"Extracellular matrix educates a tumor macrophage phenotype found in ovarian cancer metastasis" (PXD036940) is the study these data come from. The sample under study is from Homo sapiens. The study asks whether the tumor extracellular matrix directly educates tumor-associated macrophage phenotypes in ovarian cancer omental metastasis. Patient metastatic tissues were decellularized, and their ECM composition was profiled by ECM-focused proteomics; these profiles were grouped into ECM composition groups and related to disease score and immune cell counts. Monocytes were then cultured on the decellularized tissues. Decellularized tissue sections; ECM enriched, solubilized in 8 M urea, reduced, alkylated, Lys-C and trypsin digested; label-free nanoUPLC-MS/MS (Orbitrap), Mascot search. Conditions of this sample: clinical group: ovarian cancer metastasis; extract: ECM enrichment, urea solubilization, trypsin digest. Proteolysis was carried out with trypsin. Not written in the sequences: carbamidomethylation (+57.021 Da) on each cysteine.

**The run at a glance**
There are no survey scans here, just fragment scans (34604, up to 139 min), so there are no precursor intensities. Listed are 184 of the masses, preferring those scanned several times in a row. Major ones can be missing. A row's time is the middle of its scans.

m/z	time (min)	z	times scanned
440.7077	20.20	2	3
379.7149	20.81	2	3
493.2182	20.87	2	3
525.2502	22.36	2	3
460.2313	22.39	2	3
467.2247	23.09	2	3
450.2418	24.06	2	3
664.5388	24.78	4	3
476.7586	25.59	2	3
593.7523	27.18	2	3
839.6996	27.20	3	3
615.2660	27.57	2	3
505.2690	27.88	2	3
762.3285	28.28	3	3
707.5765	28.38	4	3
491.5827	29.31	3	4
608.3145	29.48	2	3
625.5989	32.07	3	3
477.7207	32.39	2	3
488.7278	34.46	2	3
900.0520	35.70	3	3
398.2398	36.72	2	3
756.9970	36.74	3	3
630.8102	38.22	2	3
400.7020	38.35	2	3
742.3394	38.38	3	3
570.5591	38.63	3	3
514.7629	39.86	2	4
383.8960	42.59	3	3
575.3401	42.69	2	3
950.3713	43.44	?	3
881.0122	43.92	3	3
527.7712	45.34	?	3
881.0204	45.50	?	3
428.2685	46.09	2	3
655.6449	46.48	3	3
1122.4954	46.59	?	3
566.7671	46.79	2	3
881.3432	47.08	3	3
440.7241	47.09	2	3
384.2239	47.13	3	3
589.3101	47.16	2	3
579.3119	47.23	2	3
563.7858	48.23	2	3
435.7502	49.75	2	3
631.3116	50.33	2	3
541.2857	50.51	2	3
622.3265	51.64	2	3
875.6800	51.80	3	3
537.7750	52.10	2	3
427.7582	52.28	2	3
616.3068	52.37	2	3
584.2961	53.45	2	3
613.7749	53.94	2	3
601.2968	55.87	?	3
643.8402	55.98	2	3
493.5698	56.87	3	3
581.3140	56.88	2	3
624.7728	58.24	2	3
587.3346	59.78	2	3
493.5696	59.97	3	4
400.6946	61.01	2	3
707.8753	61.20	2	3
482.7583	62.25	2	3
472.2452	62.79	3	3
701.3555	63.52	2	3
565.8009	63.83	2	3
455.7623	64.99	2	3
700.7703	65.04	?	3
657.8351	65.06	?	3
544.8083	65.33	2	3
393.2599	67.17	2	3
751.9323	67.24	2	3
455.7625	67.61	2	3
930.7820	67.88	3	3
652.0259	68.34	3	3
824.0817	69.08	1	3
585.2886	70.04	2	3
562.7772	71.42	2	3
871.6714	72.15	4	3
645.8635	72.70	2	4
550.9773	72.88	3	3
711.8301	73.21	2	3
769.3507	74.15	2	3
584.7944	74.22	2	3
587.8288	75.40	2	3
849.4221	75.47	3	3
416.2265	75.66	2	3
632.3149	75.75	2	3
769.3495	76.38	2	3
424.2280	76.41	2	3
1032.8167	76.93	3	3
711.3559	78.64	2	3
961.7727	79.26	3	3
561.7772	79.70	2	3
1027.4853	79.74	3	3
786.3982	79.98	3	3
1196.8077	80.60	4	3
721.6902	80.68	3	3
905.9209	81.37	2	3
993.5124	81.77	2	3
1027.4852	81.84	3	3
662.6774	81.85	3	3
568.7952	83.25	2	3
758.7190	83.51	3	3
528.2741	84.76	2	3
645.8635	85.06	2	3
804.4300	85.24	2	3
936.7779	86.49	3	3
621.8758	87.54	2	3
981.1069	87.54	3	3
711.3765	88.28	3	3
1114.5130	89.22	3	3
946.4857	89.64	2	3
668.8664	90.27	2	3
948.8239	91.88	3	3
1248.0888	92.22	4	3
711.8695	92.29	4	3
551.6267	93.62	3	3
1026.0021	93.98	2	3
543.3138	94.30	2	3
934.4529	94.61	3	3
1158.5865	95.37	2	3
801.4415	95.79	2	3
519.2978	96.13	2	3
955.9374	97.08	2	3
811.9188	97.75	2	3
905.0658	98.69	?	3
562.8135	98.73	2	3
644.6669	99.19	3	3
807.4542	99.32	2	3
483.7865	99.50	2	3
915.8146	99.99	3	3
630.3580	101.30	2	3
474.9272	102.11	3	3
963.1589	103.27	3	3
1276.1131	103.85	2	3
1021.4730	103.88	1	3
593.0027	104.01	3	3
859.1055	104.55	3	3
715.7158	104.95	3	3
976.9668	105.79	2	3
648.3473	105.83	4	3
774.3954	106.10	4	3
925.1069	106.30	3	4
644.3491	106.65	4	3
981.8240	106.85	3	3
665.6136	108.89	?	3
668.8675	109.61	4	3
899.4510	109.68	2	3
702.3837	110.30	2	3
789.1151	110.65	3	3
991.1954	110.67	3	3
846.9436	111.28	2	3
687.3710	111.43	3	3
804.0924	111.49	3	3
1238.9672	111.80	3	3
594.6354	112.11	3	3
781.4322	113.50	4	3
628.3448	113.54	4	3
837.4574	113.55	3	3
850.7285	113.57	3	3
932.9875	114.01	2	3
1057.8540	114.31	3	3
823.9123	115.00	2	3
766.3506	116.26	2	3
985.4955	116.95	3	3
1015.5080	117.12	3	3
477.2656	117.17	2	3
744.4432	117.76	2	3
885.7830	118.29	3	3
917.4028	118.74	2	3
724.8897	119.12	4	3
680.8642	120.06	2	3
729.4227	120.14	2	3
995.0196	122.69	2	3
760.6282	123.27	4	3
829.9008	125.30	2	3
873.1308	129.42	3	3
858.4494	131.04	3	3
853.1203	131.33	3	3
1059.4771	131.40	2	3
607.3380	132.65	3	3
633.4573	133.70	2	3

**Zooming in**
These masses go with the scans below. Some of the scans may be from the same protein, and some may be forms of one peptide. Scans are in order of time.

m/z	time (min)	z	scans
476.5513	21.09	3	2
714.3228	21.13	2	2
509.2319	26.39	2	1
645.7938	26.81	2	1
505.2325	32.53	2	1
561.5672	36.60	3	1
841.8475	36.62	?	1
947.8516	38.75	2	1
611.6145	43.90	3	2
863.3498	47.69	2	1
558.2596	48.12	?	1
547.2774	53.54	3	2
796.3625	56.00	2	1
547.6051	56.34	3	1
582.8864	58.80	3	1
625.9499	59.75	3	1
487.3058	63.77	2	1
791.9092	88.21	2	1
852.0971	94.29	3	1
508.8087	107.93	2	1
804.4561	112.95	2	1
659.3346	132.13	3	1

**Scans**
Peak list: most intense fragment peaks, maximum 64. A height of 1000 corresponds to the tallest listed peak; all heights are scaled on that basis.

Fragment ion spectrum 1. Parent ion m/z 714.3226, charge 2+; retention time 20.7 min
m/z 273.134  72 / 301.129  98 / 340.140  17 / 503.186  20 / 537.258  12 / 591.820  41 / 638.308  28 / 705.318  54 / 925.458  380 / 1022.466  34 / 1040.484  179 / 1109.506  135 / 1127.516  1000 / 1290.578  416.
Peaks accounted for: y5 537.258; y6 +T 638.308; y9 +STV 925.458; y10 +D 1040.484; y11 +S 1127.516; y12 +Y 1290.578; b2 +HY 301.129; b4 +SD 503.186; y10-H2O 1022.466; y11-H2O 1109.506; a2 273.134; prec-H2O++ 705.318
Sequence: HYSDSTVTSTSSR
Certainty: 0.99
Also possible: none
Protein: Nidogen-2 (NID2, Q14112)

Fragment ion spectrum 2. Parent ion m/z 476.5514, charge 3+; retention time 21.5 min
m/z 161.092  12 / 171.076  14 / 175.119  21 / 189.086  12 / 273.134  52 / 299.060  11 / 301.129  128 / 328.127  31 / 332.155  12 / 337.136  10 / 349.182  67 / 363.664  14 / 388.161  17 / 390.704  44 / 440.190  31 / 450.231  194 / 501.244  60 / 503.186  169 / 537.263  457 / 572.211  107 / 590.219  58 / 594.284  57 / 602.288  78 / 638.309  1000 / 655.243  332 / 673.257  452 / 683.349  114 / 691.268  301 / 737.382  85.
Same neutral mass as scan 1, at another charge. Shared peaks include that scan's b2, b4, y5 and y6.
Peaks accounted for: y1 +R 175.119; y3 +SS 349.182; y4 +T 450.231; y5 +S 537.263; y6 +T 638.309; y7 +V 737.382; b2 +HY 301.129; b3 +S 388.161; b4 +D 503.186; b5 +S 590.219; b6 +T 691.268; y3-NH3 332.155; b5-H2O 572.211; b6-H2O 673.257; b6-H2O++ 337.136; a2 273.134; internal-ST-CO 161.092; internal-ST-H2O 171.076; internal-ST 189.086
Sequence: HYSDSTVTSTSSR
Certainty: 0.99
Also possible: none
Protein: Nidogen-2 (NID2, Q14112)

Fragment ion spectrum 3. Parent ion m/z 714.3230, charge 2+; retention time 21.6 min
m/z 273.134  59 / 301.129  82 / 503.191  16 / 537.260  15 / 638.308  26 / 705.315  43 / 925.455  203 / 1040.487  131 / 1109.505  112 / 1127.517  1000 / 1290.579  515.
Same precursor as scan 1. Shared peaks include scan 1's b2, b4, y5, y6, y9, y10, y11 and y12.
Peaks accounted for: y5 537.260; y6 +T 638.308; y9 +STV 925.455; y10 +D 1040.487; y11 +S 1127.517; y12 +Y 1290.579; b2 +HY 301.129; b4 +SD 503.191; y11-H2O 1109.505; a2 273.134; prec-H2O++ 705.315
Sequence: HYSDSTVTSTSSR
Certainty: 0.99
Also possible: none
Protein: Nidogen-2 (NID2, Q14112)

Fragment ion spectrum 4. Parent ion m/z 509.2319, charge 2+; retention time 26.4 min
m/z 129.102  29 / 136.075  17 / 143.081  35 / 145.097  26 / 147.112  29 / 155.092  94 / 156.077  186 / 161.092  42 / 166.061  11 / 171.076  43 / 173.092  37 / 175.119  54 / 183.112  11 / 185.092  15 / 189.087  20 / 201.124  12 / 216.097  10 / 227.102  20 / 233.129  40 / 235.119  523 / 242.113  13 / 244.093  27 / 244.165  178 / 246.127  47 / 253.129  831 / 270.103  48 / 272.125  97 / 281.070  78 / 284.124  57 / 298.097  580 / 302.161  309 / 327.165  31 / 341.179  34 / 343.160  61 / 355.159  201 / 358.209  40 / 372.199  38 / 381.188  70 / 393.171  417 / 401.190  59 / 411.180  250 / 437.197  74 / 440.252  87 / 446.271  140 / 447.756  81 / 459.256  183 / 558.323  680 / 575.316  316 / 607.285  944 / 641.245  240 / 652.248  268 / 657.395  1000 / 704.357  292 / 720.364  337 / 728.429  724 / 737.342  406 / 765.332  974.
Peaks accounted for: y1 +H 156.077; y2 +P 253.129; y4 +GA 381.188; y6 +PE 607.285; y7 +L 720.364; b2 +HC 298.097; b3 +L 411.180; b7 765.332; y2-H2O 235.119; b3-H2O 393.171; a2 270.103; a7 737.342; internal-PE 227.102; internal-PEG 284.124; internal-PEGA 355.159
Sequence: HCLPEGAPH
Certainty: 0.98
Also possible: none
Protein: Nidogen-2 (NID2, Q14112)

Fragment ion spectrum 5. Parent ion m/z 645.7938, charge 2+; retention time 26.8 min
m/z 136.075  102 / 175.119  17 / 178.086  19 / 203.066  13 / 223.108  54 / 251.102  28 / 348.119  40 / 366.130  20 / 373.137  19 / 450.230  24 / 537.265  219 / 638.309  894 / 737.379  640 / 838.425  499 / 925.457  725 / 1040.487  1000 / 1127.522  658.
Relative to scan 1, this peptide measures about 137.06 Da lighter. Recurring here: that scan's y5, y6, y9, y10 and y11. Shifted by that mass: that scan's b4 to 366.130 (b3 here).
Peaks accounted for: y1 +R 175.119; y4 +TSS 450.230; y5 +S 537.265; y6 +T 638.309; y7 +V 737.379; y8 +T 838.425; y9 +S 925.457; y10 +D 1040.487; y11 +S 1127.522; b2 +YS 251.102; b3 +D 366.130; b3-H2O 348.119; a2 223.108; internal-SD 203.066; imm. Y 136.075
Sequence: YSDSTVTSTSSR
Certainty: 0.99
Also possible: none
Protein: Nidogen-2 (NID2, Q14112)

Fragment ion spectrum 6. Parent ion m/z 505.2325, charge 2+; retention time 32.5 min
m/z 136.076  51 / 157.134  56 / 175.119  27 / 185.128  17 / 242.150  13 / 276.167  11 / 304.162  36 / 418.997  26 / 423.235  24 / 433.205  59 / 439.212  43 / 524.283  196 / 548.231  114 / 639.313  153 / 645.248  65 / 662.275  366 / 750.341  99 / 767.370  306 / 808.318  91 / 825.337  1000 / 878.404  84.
Peaks accounted for: y1 +R 175.119; y2 +E 304.162; y3 +E 433.205; y4 +D 548.231; y5 +N 662.275; y6 +Y 825.337; b2 +AL 185.128; y5-NH3 645.248; y6-NH3 808.318; a2 157.134; imm. Y 136.076
Sequence: ALYNDEER
Certainty: 0.99
Also possible: none
Protein: Nidogen-2 (NID2, Q14112)

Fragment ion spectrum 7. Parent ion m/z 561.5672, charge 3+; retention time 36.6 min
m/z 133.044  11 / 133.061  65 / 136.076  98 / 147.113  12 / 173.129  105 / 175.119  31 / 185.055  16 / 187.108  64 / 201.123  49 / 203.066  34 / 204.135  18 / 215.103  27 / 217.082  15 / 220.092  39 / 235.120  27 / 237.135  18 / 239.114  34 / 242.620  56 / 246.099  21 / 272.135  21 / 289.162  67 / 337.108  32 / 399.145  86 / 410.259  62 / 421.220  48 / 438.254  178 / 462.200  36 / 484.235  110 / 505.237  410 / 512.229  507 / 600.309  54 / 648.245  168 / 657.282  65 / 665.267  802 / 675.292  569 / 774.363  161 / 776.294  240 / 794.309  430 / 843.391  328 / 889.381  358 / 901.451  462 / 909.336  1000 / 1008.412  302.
Peaks accounted for: y1 +R 175.119; y2 +N 289.162; y4 +SE 505.237; y5 +C 665.267; y6 +E 794.309; y7 +D 909.336; y8 +V 1008.412; b2 +HT 239.114; b3 +C 399.145; b4 +I 512.229; b5 +Y 675.292; b6 +V 774.363; b7 +D 889.381; y2-NH3 272.135; y5-NH3 648.245; y6-H2O 776.294; b5-H2O 657.282; a4 484.235; internal-VD-CO 187.108; internal-VD 215.103; internal-SE 217.082; imm. C(cam) 133.044; imm. Y 136.076
Sequence: HTCIYVDECSENR
Certainty: 0.99
Also possible: none
Protein: a variant or close relative of Nidogen-2 (NID2, Q14112)

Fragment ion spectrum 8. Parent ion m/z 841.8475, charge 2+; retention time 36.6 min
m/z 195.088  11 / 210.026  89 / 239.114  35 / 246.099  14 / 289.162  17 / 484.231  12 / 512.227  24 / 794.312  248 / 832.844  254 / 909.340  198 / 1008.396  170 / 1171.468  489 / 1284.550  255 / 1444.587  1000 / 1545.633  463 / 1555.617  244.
The same neutral mass as scan 7, in a different charge state and at about the same time. Recurring here: that scan's b2, b4, y2, y6, y7 and y8.
Peaks accounted for: y2 +NR 289.162; y6 794.312; y7 +D 909.340; y8 +V 1008.396; y9 +Y 1171.468; y10 +I 1284.550; y11 +C 1444.587; y12 +T 1545.633; b2 +HT 239.114; b4 +CI 512.227; a4 484.231; prec-H2O++ 832.844
Sequence: HTCIYVDECSENR
Certainty: 0.99
Also possible: none
Protein: a variant or close relative of Nidogen-2 (NID2, Q14112)

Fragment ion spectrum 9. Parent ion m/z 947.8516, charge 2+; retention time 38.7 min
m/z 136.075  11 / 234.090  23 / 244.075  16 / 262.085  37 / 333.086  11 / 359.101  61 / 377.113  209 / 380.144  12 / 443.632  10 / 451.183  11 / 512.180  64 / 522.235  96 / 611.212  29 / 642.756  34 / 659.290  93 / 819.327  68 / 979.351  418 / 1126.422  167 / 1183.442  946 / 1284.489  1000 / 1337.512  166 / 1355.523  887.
Peaks accounted for: y4 522.235; y5 +H 659.290; y6 +C 819.327; y7 +C 979.351; y8 +F 1126.422; y9 +G 1183.442; y10 +T 1284.489; y10++ 642.756; y11 +A 1355.523; b2 +CT 262.085; b3 +D 377.113; b5 +YA 611.212; y11-H2O 1337.512; b2-H2O 244.075; b3-H2O 359.101; a2 234.090; internal-TDY 380.144; internal-TDYA 451.183; imm. Y 136.075
Sequence: CTDYATGFCCHCQSK
Certainty: 0.99
Also possible: none
Protein: Nidogen-2 (NID2, Q14112)

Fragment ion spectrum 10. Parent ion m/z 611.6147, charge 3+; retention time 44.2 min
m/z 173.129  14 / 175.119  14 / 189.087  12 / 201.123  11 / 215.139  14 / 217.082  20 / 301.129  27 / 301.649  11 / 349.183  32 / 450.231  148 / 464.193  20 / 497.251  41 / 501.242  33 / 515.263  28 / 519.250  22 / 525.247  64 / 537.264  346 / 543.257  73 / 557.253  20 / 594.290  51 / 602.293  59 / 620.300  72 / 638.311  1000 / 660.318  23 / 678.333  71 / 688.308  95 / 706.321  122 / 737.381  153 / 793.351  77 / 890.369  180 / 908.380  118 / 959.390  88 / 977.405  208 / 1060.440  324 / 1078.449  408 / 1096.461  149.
Compared with scan 2, the neutral mass is about 405.19 Da heavier. The peaks in common include scan 2's y1, y3, y4, y5, y6 and y7. Moved by the same mass: that scan's b2 to 706.321 (b5 here), b3 to 793.351 (b6 here), b4 to 908.380 (b7 here), b6 to 1096.461 (b9 here).
Peaks accounted for: y1 +R 175.119; y3 +SS 349.183; y4 +T 450.231; y5 +S 537.264; y6 +T 638.311; y7 +V 737.381; b4 543.257; b5 +Y 706.321; b6 +S 793.351; b7 +D 908.380; b9 +ST 1096.461; y5-H2O 519.250; y6-H2O 620.300; b4-H2O 525.247; b5-H2O 688.308; b7-H2O 890.369; b8-H2O 977.405; b9-H2O 1078.449; a2 215.139; a4 515.263; internal-TV-CO 173.129; internal-ST 189.087; internal-TV 201.123; internal-YH 301.129; internal-YHY 464.193
Sequence: ELYHYSDSTVTSTSSR
Certainty: 0.99
Also possible: none
Protein: Nidogen-2 (NID2, Q14112)

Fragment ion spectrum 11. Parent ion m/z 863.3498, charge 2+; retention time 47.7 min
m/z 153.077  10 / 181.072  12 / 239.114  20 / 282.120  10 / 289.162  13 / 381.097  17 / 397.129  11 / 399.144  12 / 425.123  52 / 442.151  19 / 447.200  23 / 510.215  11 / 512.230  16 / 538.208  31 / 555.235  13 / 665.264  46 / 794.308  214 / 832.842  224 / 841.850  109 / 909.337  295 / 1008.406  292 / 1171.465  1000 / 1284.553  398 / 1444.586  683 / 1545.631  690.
Compared with scan 8, the neutral mass is about 43.00 Da heavier. Recurring here: scan 8's y2, y6, y7, y8, y9, y10, y11 and y12. Shifted by that mass: that scan's b2 to 282.120, b4 to 555.235.
Peaks accounted for: y2 +NR 289.162; y5 +CSE 665.264; y6 +E 794.308; y7 +D 909.337; y8 +V 1008.406; y9 +Y 1171.465; y10 +I 1284.553; y11 +C 1444.586; y12 +T 1545.631; b1 +[Carbamyl]-H 181.072; b2 +T 282.120; b3 +C 442.151; b4 +I 555.235; a1 153.077
Sequence: [Carbamyl]-HTCIYVDECSENR
Certainty: 0.90
Also possible: none
Protein: a variant or close relative of Nidogen-2 (NID2, Q14112)

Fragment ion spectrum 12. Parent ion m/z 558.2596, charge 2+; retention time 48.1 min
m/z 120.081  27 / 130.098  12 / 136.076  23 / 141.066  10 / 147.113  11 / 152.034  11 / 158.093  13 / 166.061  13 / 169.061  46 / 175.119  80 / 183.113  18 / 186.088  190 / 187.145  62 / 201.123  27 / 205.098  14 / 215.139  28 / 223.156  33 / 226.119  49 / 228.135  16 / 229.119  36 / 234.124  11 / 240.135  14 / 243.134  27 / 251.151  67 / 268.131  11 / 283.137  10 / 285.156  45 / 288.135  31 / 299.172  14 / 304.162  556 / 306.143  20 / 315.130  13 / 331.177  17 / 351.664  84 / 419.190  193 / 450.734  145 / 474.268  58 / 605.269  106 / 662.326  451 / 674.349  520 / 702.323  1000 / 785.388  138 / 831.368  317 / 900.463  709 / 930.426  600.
Peaks accounted for: y1 +R 175.119; y2 +E 304.162; y3 +D 419.190; y4 +W 605.269; y5 +P 702.323; y5++ 351.664; y6 +E 831.368; y7 +V 930.426; b2 +GQ 186.088; b3 +V 285.156; b2-NH3 169.061; b3-NH3 268.131; a2 158.093; internal-VE-CO 201.123; internal-QV 228.135; internal-VE 229.119
Sequence: GQVEPWDER
Certainty: 0.99
Also possible: none
Protein: Nidogen-2 (NID2, Q14112)

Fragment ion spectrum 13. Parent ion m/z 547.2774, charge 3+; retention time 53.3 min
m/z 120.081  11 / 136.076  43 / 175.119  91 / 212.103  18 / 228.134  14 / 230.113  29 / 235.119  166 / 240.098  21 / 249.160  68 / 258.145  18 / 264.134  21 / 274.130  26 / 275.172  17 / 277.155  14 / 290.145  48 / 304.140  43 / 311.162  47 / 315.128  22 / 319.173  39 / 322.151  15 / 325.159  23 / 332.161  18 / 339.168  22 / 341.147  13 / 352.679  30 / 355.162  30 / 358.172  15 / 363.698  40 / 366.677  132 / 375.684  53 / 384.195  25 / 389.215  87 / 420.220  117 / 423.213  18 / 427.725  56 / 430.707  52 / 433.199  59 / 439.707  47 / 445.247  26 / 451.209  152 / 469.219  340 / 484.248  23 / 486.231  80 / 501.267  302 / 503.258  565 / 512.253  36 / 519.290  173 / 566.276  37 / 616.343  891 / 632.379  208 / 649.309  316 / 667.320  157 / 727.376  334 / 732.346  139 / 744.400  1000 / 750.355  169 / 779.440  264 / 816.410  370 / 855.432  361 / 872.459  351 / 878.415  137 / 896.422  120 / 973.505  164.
Peaks accounted for: y1 +R 175.119; y2 +D 290.145; y3 +V 389.215; y4 +N 503.258; y5 +L 616.343; y6 +Q 744.400; y7 +Q 872.459; y8 +T 973.505; b2 +HP 235.119; b3 +S 322.151; b4 +F 469.219; b5 +P 566.276; b6 +T 667.320; b8 +TQ 896.422; y4-NH3 486.231; y6-NH3 727.376; y6-H2O++ 363.698; y7-NH3 855.432; y7-H2O++ 427.725; b3-H2O 304.140; b4-H2O 451.209; b6-H2O 649.309; b6-H2O++ 325.159; b7-H2O 750.355; b7-H2O++ 375.684; b8-H2O 878.415; b8-H2O++ 439.707; internal-TQ-H2O 212.103; internal-LN 228.134; internal-TQ 230.113; internal-PSF 332.161; internal-TQQ 358.172; internal-QQLN 484.248; imm. F 120.081
Sequence: HPSFPTTQQLNVDR
Certainty: 0.99
Also possible: none
Protein: Nidogen-2 (NID2, Q14112)

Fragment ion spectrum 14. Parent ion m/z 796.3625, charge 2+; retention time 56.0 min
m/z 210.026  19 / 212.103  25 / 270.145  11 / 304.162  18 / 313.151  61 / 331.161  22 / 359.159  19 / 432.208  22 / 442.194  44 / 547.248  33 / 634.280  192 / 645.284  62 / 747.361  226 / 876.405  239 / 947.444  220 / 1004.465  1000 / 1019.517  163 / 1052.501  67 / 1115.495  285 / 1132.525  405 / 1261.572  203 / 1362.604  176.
Peaks accounted for: y2 +ER 304.162; y4 +NE 547.248; y5 +S 634.280; y6 +L 747.361; y7 +E 876.405; y8 +A 947.444; y9 +G 1004.465; y10 +Q 1132.525; y11 +E 1261.572; y12 +T 1362.604; b3 +[Carbamyl]-SVT 331.161; b6 +EQG 645.284; y10-NH3 1115.495; b2-H2O 212.103; b3-H2O 313.151; b4-H2O 442.194; internal-TEQ 359.159
Sequence: [Carbamyl]-SVTEQGAELSNEER
Certainty: 0.85
Also possible: none
Protein: 14-3-3 protein zeta/delta (YWHAZ, P63104)

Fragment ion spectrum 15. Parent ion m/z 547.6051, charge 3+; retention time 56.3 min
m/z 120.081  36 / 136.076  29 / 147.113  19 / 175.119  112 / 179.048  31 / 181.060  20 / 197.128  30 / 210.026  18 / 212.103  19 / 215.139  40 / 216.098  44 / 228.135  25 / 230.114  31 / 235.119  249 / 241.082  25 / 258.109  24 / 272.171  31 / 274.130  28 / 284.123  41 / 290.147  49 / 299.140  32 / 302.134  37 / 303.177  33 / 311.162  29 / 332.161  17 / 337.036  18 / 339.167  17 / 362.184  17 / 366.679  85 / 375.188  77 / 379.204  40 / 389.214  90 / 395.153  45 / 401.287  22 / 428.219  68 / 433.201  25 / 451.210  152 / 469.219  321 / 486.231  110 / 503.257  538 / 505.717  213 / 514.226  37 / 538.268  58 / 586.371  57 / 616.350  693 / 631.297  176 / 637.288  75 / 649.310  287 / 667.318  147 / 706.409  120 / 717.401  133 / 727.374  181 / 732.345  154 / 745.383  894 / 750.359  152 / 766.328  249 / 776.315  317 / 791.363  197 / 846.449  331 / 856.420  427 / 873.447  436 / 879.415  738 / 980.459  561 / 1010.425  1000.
Against scan 13, this peptide measures about 0.98 Da heavier. The peaks in common include that scan's b2, b4, b6, y1, y2, y3, y4 and y5. Shifted by that mass: scan 13's y6 to 745.383, y7 to 873.447.
Peaks accounted for: y1 +R 175.119; y2 +D 290.147; y3 +V 389.214; y4 +N 503.257; y5 +L 616.350; y6 +Q[Deamidated] 745.383; y7 +Q 873.447; y9++ +TT 538.268; b2 +HP 235.119; b4 +SF 469.219; b6 +PT 667.318; y4-NH3 486.231; y6-H2O 727.374; y7-NH3 856.420; y7-H2O++ 428.219; b4-H2O 451.210; b6-H2O 649.310; b7-H2O 750.359; internal-TQ-H2O 212.103; internal-LN 228.135; internal-TQ 230.114; internal-QQ[Deamidated] 258.109; internal-PSF 332.161; imm. F 120.081
Sequence: HPSFPTTQQ[Deamidated]LNVDR
Certainty: 0.99
Also possible: none
Protein: Nidogen-2 (NID2, Q14112)

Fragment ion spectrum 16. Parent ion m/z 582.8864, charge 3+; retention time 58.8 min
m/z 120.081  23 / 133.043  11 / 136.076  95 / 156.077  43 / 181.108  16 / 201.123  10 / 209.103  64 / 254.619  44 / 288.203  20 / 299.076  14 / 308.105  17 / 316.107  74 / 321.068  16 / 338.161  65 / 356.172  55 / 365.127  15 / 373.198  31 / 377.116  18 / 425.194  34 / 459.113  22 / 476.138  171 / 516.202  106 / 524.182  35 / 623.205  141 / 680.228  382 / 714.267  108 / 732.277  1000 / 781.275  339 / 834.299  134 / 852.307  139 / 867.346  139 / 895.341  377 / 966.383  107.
Peaks accounted for: y1 +H 156.077; y2 +C 316.107; y3 +C 476.138; y4 +F 623.205; y5 +G 680.228; y6 +T 781.275; y7 +A 852.307; b2 +HA 209.103; b3 +F 356.172; b4 +C 516.202; b6 +TD 732.277; b7 +Y 895.341; b8 +A 966.383; y7-H2O 834.299; b3-H2O 338.161; b6-H2O 714.267; a2 181.108; a7 867.346; internal-FC 308.105; internal-CC 321.068; internal-GFC 365.127; internal-FCTD 524.182; imm. F 120.081; imm. C(cam) 133.043; imm. Y 136.076
Sequence: HAFCTDYATGFCCH
Certainty: 0.99
Also possible: none
Protein: Nidogen-2 (NID2, Q14112)

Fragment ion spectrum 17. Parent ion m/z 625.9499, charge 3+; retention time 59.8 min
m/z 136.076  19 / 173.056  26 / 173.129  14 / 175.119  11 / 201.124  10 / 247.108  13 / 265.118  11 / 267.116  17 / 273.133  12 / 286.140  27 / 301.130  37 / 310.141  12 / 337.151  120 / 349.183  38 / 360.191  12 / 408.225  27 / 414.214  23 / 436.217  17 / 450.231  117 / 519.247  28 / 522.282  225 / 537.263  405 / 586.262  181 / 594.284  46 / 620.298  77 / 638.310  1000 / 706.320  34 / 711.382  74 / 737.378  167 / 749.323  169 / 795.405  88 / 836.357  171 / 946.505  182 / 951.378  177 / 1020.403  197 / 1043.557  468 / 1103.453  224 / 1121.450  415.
Relative to scan 10, the neutral mass is about 43.01 Da heavier. The peaks in common include scan 10's y1, y3, y4, y5, y6 and y7. Moved by the same mass: that scan's b4 to 586.262, b5 to 749.323, b6 to 836.357, b7 to 951.378.
Peaks accounted for: y1 +R 175.119; y3 +SS 349.183; y4 +T 450.231; y5 +S 537.263; y6 +T 638.310; y7 +V 737.378; b1 +[Carbamyl]-E 173.056; b2 +L 286.140; b4 +YH 586.262; b5 +Y 749.323; b6 +S 836.357; b7 +D 951.378; y5-H2O 519.247; y6-H2O 620.298; y7-H2O++ 360.191; b8-H2O 1020.403; b9-H2O 1121.450; internal-TV-CO 173.129; internal-TV 201.124; internal-YH-CO 273.133; internal-YH 301.130; internal-LYH 414.214; imm. Y 136.076
Sequence: [Carbamyl]-ELYHYSDSTVTSTSSR
Certainty: 0.90
Also possible: none
Protein: Nidogen-2 (NID2, Q14112)

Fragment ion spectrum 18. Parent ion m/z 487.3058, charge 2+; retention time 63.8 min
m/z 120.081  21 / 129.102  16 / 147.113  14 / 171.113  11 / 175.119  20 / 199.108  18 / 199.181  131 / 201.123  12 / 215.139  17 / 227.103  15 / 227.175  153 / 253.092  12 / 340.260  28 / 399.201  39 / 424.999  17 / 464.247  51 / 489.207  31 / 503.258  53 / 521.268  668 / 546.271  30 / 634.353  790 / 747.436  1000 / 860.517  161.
Peaks accounted for: y1 +R 175.119; y4 +TTS 464.247; y5 +G 521.268; y6 +I 634.353; y7 +I 747.436; y8 +L 860.517; b2 +LL 227.175; b3 +I 340.260; y5-H2O 503.258; a2 199.181; internal-IG 171.113
Sequence: LLIIGTTSR
Certainty: 0.99
Also possible: none
Protein: Vesicle-fusing ATPase (NSF, P46459)

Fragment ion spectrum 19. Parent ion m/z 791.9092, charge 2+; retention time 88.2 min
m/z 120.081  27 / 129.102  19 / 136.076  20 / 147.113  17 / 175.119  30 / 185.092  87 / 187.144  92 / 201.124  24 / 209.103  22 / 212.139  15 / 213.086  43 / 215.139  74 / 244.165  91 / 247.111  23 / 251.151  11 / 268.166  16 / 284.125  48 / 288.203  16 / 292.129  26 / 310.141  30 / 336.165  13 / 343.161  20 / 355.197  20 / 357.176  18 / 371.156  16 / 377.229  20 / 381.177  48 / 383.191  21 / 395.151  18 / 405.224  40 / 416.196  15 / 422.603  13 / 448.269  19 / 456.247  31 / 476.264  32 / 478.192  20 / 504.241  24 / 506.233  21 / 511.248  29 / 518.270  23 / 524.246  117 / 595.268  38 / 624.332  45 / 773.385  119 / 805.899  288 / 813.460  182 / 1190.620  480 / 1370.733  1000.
Peaks accounted for: y1 +K 147.113; y2 +P 244.165; y12 1370.733; b2 +DP 213.086; b3 +P 310.141; b4 +A 381.177; b6 +DV 595.268; y1-H2O 129.102; b3-H2O 292.129; b5-H2O 478.192; a2 185.092; internal-PAD 284.125; internal-DVQ 343.161; internal-QEV 357.176; internal-PADV 383.191; internal-DVQL 456.247; internal-PADVQ 511.248; internal-PADVQL 624.332; imm. F 120.081
Sequence: DPPADVQLFQEVPK
Certainty: 0.90
Also possible: none
Protein: Xanthine dehydrogenase/oxidase (XDH, P47989)

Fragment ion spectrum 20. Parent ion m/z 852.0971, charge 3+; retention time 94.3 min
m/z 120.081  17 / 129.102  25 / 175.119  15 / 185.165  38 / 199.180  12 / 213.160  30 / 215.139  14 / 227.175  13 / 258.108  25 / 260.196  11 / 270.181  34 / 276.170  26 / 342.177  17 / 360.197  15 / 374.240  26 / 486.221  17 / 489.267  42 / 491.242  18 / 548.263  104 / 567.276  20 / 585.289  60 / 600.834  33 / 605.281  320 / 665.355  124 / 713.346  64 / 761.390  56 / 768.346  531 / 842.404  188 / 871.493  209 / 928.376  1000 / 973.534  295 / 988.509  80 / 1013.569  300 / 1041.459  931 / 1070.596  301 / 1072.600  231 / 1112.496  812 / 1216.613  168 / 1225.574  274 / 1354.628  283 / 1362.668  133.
Peaks accounted for: y1 +R 175.119; y3 +AN 360.197; y4 +M 491.242; y5 +G 548.263; y6 +G 605.281; y7 +Y 768.346; y8 +C 928.376; y9 +L 1041.459; y10 +A 1112.496; y11 +L 1225.574; y12 +E 1354.628; b2 +VL 213.160; b9 973.534; b10 +V 1072.600; b11++ +Q 600.834; b12++ +E 665.355; a2 185.165; internal-QE 258.108; internal-FK 276.170; internal-EVQE 486.221; internal-PGTTEV 585.289; imm. F 120.081
Sequence: VLFKPGTTEVQELALCYGGMANR
Certainty: 0.99
Also possible: none
Protein: Xanthine dehydrogenase/oxidase (XDH, P47989)

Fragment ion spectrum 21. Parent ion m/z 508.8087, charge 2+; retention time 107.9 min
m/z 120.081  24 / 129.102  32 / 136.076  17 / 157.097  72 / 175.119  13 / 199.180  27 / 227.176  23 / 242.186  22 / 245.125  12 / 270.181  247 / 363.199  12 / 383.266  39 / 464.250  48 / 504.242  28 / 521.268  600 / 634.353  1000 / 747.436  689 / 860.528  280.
Relative to scan 18, this peptide measures about 43.01 Da heavier. Recurring here: that scan's y1, y4, y5, y6, y7 and y8. Shifted by that mass: scan 18's b2 to 270.181, b3 to 383.266.
Peaks accounted for: y1 +R 175.119; y3 +TS 363.199; y4 +T 464.250; y5 +G 521.268; y6 +I 634.353; y7 +I 747.436; y8 +L 860.528; b1 +[Carbamyl]-L 157.097; b2 +L 270.181; b3 +I 383.266; y2-NH3 245.125; y5-NH3 504.242; a1 129.102; a2 242.186; internal-LI-CO 199.180; internal-LI 227.176
Sequence: [Carbamyl]-LLIIGTTSR
Certainty: 0.85
Also possible: none
Protein: Vesicle-fusing ATPase (NSF, P46459)

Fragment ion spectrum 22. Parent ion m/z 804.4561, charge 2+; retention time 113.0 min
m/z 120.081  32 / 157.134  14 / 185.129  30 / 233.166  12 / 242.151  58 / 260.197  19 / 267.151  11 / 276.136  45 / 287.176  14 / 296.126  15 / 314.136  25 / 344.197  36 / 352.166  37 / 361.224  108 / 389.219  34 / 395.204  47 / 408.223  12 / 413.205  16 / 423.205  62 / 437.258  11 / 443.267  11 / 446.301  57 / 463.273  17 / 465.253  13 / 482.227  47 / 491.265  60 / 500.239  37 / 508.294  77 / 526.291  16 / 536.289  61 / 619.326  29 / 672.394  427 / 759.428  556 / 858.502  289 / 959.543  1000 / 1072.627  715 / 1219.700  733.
Peaks accounted for: y2 +LK 260.197; y4 +SV 446.301; y6 +PE 672.394; y7 +S 759.428; y8 +V 858.502; y9 +T 959.543; y10 +L 1072.627; y11 +F 1219.700; b2 +IA 185.129; b3 +G 242.151; b4 +F 389.219; b5 +F 536.289; a2 157.134; a4 361.224; a5 508.294; internal-AGF 276.136; internal-SPE-H2O 296.126; internal-SPE 314.136; internal-GFF 352.166; internal-VSPE 413.205; internal-AGFF 423.205; internal-GFFL 465.253; internal-PESVL 526.291; imm. F 120.081
Sequence: IAGFFLTVSPESVLK
Certainty: 0.99
Also possible: none
Protein: Adenosine kinase (ADK, P55263)

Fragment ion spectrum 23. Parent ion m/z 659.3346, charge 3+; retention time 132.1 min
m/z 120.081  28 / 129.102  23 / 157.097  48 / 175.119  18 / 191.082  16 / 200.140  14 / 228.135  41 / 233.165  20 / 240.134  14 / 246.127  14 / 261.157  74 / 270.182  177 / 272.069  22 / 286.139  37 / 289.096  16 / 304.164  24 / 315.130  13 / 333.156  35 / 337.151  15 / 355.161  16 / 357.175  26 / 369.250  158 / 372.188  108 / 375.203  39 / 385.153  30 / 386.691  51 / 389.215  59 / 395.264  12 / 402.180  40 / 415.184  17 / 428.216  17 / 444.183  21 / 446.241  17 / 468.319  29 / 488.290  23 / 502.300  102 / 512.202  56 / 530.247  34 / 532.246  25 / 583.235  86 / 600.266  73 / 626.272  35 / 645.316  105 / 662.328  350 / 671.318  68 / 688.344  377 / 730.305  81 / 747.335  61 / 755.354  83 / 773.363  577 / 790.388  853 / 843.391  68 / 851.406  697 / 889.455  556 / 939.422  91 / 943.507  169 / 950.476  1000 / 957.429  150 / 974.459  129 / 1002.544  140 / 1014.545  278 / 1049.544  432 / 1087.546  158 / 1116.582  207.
Peaks accounted for: y2 +NK 261.157; y3 +Q 389.215; y4 +I 502.300; y5 +C 662.328; y6 +Q 790.388; y7 +V 889.455; y8 +L 1002.544; y9 +N 1116.582; b3 +GDL 286.139; b4 +E 415.184; b6 +NA 600.266; b7 +F 747.335; b9 +LN 974.459; b10 +L 1087.546; y1-H2O 129.102; y3-NH3 372.188; y6-NH3 773.363; b5-NH3 512.202; b6-NH3 583.235; b7-NH3 730.305; b8-NH3 843.391; b9-NH3 957.429; internal-LN-CO 200.140; internal-LN 228.135; internal-QC 289.096; internal-ENA 315.130; internal-NAF 333.156; internal-LEN 357.175; internal-FLN 375.203; internal-QCI 402.180; internal-LENA 428.216; internal-NAFL 446.241; internal-FLNL 488.290; imm. F 120.081
Sequence: GDLENAFLNLVQCIQNK
Certainty: 0.99
Also possible: none
Protein: Annexin A2 (ANXA2, P07355)

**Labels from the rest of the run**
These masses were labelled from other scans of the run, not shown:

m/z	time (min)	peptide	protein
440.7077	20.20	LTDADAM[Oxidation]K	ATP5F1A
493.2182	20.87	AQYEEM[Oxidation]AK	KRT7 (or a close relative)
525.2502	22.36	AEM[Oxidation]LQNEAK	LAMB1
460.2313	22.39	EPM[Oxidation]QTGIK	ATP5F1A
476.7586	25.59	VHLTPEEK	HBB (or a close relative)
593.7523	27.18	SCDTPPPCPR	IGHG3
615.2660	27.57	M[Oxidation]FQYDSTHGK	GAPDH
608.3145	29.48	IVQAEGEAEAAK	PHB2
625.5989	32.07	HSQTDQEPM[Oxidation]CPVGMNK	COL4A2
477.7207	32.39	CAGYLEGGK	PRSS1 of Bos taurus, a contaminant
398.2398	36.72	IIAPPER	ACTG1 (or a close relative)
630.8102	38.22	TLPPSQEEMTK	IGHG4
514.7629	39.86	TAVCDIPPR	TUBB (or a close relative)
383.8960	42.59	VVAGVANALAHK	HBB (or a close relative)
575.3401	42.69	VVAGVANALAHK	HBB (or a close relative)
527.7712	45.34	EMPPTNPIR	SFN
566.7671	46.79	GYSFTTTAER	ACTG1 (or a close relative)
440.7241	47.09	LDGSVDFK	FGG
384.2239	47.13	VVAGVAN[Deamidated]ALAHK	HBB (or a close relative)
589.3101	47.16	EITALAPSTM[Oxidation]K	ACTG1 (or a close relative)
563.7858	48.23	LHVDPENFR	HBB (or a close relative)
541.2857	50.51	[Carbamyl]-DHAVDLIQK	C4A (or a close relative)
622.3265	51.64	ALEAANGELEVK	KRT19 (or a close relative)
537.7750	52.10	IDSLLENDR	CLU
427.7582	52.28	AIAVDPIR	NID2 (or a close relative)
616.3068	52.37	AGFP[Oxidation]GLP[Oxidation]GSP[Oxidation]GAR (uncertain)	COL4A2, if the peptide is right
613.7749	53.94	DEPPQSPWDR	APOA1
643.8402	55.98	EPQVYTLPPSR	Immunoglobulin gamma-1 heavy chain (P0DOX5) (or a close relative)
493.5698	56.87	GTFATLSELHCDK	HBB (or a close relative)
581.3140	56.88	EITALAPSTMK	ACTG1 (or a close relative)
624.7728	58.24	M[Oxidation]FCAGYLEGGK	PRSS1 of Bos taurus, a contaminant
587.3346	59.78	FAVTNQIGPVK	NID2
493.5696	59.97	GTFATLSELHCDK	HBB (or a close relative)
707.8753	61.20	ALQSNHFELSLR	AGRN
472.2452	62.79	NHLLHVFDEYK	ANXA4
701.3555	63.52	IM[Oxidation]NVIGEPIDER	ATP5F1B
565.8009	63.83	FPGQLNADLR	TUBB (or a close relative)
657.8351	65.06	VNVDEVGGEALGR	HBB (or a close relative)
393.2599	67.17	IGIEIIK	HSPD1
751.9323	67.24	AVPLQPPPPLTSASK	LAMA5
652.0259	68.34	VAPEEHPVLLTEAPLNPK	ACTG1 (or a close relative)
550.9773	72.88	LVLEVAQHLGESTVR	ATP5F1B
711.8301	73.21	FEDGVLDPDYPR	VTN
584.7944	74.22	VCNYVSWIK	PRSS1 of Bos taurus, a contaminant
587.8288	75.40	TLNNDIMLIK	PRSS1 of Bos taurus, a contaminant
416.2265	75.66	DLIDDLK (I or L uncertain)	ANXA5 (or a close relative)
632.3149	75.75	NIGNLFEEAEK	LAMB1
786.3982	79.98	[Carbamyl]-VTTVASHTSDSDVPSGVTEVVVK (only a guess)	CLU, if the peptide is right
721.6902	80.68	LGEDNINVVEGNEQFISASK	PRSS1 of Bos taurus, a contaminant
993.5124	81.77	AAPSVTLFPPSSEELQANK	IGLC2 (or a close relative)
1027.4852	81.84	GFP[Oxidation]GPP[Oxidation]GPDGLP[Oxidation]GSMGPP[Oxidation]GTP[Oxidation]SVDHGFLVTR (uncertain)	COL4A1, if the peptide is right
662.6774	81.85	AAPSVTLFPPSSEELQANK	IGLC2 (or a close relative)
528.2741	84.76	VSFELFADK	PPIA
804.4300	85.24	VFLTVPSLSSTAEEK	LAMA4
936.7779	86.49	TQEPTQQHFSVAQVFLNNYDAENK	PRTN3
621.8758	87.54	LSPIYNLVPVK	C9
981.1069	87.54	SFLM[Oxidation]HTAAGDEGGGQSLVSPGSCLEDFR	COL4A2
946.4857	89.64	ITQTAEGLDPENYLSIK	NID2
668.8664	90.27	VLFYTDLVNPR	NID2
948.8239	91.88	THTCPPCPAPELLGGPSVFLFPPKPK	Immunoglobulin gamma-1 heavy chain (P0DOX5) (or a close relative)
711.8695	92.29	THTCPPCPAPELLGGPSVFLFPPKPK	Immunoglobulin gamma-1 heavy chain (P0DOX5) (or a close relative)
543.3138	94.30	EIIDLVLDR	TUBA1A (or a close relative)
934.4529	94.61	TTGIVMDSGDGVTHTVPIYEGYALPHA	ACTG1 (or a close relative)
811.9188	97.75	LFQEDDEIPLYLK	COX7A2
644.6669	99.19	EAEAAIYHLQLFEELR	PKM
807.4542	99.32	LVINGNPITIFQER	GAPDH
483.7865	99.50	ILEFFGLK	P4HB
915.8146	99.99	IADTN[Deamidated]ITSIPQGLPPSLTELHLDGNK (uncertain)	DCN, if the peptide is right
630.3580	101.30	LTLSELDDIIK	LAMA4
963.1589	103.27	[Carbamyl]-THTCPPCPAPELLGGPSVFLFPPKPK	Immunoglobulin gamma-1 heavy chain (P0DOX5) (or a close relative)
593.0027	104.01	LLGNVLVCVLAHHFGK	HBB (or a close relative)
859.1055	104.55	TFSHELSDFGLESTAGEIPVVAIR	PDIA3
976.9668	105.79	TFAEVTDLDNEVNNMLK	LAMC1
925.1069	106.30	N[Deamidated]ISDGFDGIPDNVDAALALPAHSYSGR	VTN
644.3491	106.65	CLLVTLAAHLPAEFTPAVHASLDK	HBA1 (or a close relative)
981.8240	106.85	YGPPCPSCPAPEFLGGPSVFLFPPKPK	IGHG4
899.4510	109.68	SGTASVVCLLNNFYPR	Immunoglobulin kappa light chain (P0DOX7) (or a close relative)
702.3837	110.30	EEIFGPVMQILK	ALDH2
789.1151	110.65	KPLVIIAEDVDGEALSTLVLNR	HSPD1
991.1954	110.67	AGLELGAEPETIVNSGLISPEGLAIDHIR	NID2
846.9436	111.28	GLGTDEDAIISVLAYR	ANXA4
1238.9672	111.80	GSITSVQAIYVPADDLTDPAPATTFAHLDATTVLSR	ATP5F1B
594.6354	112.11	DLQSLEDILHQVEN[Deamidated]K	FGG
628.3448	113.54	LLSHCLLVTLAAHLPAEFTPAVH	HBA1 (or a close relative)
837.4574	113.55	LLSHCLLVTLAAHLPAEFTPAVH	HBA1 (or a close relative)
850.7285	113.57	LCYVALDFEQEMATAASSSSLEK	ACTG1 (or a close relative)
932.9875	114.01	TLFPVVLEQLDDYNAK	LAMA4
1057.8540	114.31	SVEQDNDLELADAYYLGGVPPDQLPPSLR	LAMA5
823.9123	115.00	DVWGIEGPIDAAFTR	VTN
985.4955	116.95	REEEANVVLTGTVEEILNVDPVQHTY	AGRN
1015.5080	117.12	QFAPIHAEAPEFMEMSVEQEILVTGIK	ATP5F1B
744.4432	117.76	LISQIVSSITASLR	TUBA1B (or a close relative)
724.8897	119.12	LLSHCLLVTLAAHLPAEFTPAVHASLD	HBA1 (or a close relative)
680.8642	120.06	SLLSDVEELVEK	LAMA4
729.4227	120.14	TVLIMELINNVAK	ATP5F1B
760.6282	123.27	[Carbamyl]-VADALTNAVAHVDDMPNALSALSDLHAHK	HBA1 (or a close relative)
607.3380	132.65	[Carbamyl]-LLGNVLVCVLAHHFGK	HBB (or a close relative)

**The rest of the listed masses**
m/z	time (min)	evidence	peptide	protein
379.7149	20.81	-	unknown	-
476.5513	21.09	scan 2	HYSDSTVTSTSSR	NID2
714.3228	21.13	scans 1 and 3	HYSDSTVTSTSSR	NID2
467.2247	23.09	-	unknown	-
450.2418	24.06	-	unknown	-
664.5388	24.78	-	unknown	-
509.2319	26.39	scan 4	HCLPEGAPH	NID2
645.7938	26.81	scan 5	YSDSTVTSTSSR	NID2
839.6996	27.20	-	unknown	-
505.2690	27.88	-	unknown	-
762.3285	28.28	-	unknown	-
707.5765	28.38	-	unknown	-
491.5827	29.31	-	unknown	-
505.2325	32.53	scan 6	ALYNDEER	NID2
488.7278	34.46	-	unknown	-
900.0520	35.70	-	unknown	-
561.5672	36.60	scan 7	HTCIYVDECSENR	a variant or close relative of NID2
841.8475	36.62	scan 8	HTCIYVDECSENR	a variant or close relative of NID2
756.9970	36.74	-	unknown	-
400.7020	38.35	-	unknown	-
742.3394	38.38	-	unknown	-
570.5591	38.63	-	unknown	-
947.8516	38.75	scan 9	CTDYATGFCCHCQSK	NID2
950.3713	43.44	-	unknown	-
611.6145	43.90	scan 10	ELYHYSDSTVTSTSSR	NID2
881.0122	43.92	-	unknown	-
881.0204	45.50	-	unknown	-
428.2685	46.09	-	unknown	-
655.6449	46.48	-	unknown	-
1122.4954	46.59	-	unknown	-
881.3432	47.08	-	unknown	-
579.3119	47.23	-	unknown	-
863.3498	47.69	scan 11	[Carbamyl]-HTCIYVDECSENR	a variant or close relative of NID2
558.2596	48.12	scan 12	GQVEPWDER	NID2
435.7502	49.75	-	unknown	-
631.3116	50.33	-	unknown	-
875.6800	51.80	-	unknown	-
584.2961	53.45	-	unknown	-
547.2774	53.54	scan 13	HPSFPTTQQLNVDR	NID2
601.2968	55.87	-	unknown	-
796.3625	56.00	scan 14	[Carbamyl]-SVTEQGAELSNEER	YWHAZ
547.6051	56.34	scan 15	HPSFPTTQQ[Deamidated]LNVDR	NID2
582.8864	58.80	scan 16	HAFCTDYATGFCCH	NID2
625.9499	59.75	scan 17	[Carbamyl]-ELYHYSDSTVTSTSSR	NID2
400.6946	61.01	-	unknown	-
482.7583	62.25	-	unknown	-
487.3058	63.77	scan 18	LLIIGTTSR	NSF
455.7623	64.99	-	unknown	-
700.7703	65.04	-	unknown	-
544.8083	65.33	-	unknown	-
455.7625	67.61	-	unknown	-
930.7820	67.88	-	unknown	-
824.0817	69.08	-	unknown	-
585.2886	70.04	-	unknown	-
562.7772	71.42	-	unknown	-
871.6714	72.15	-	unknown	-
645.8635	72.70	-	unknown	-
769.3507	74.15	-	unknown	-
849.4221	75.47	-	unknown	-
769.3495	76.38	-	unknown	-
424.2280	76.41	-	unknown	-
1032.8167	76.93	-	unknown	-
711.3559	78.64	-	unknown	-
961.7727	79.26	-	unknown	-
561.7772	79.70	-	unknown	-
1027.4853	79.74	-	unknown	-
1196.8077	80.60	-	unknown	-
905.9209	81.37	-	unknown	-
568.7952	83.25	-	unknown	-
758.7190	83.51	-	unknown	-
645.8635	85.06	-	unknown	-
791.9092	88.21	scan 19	DPPADVQLFQEVPK	XDH
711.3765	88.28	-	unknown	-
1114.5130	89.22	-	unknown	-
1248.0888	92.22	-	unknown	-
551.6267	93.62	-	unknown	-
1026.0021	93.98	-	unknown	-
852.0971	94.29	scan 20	VLFKPGTTEVQELALCYGGMANR	XDH
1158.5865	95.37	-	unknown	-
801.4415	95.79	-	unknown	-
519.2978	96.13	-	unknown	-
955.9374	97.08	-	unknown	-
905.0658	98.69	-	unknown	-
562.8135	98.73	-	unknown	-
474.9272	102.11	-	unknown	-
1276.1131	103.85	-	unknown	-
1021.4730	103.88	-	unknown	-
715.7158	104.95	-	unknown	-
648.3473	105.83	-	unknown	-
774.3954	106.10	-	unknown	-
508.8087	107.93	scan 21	[Carbamyl]-LLIIGTTSR	NSF
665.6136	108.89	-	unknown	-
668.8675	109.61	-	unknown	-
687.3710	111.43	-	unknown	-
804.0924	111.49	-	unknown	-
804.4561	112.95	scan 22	IAGFFLTVSPESVLK	ADK
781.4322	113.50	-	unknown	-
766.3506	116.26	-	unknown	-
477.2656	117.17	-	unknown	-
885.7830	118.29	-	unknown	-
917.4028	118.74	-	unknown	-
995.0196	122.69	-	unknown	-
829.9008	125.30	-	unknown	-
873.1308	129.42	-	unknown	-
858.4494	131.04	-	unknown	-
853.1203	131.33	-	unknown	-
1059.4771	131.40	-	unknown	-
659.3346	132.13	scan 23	GDLENAFLNLVQCIQNK	ANXA2
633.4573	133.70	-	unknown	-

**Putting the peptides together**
- Scans 1, 2, 3, 4, 5, 6, 7, 8, 9, 10, 11, 12, 13, 15, 16 and 17: 10 peptides of Nidogen-2 (NID2, Q14112) or of its close relatives.
- Scans 19 and 20: 2 peptides of Xanthine dehydrogenase/oxidase (XDH, P47989). These scans cover residues 440-462 and 553-566 of its 1333 residues.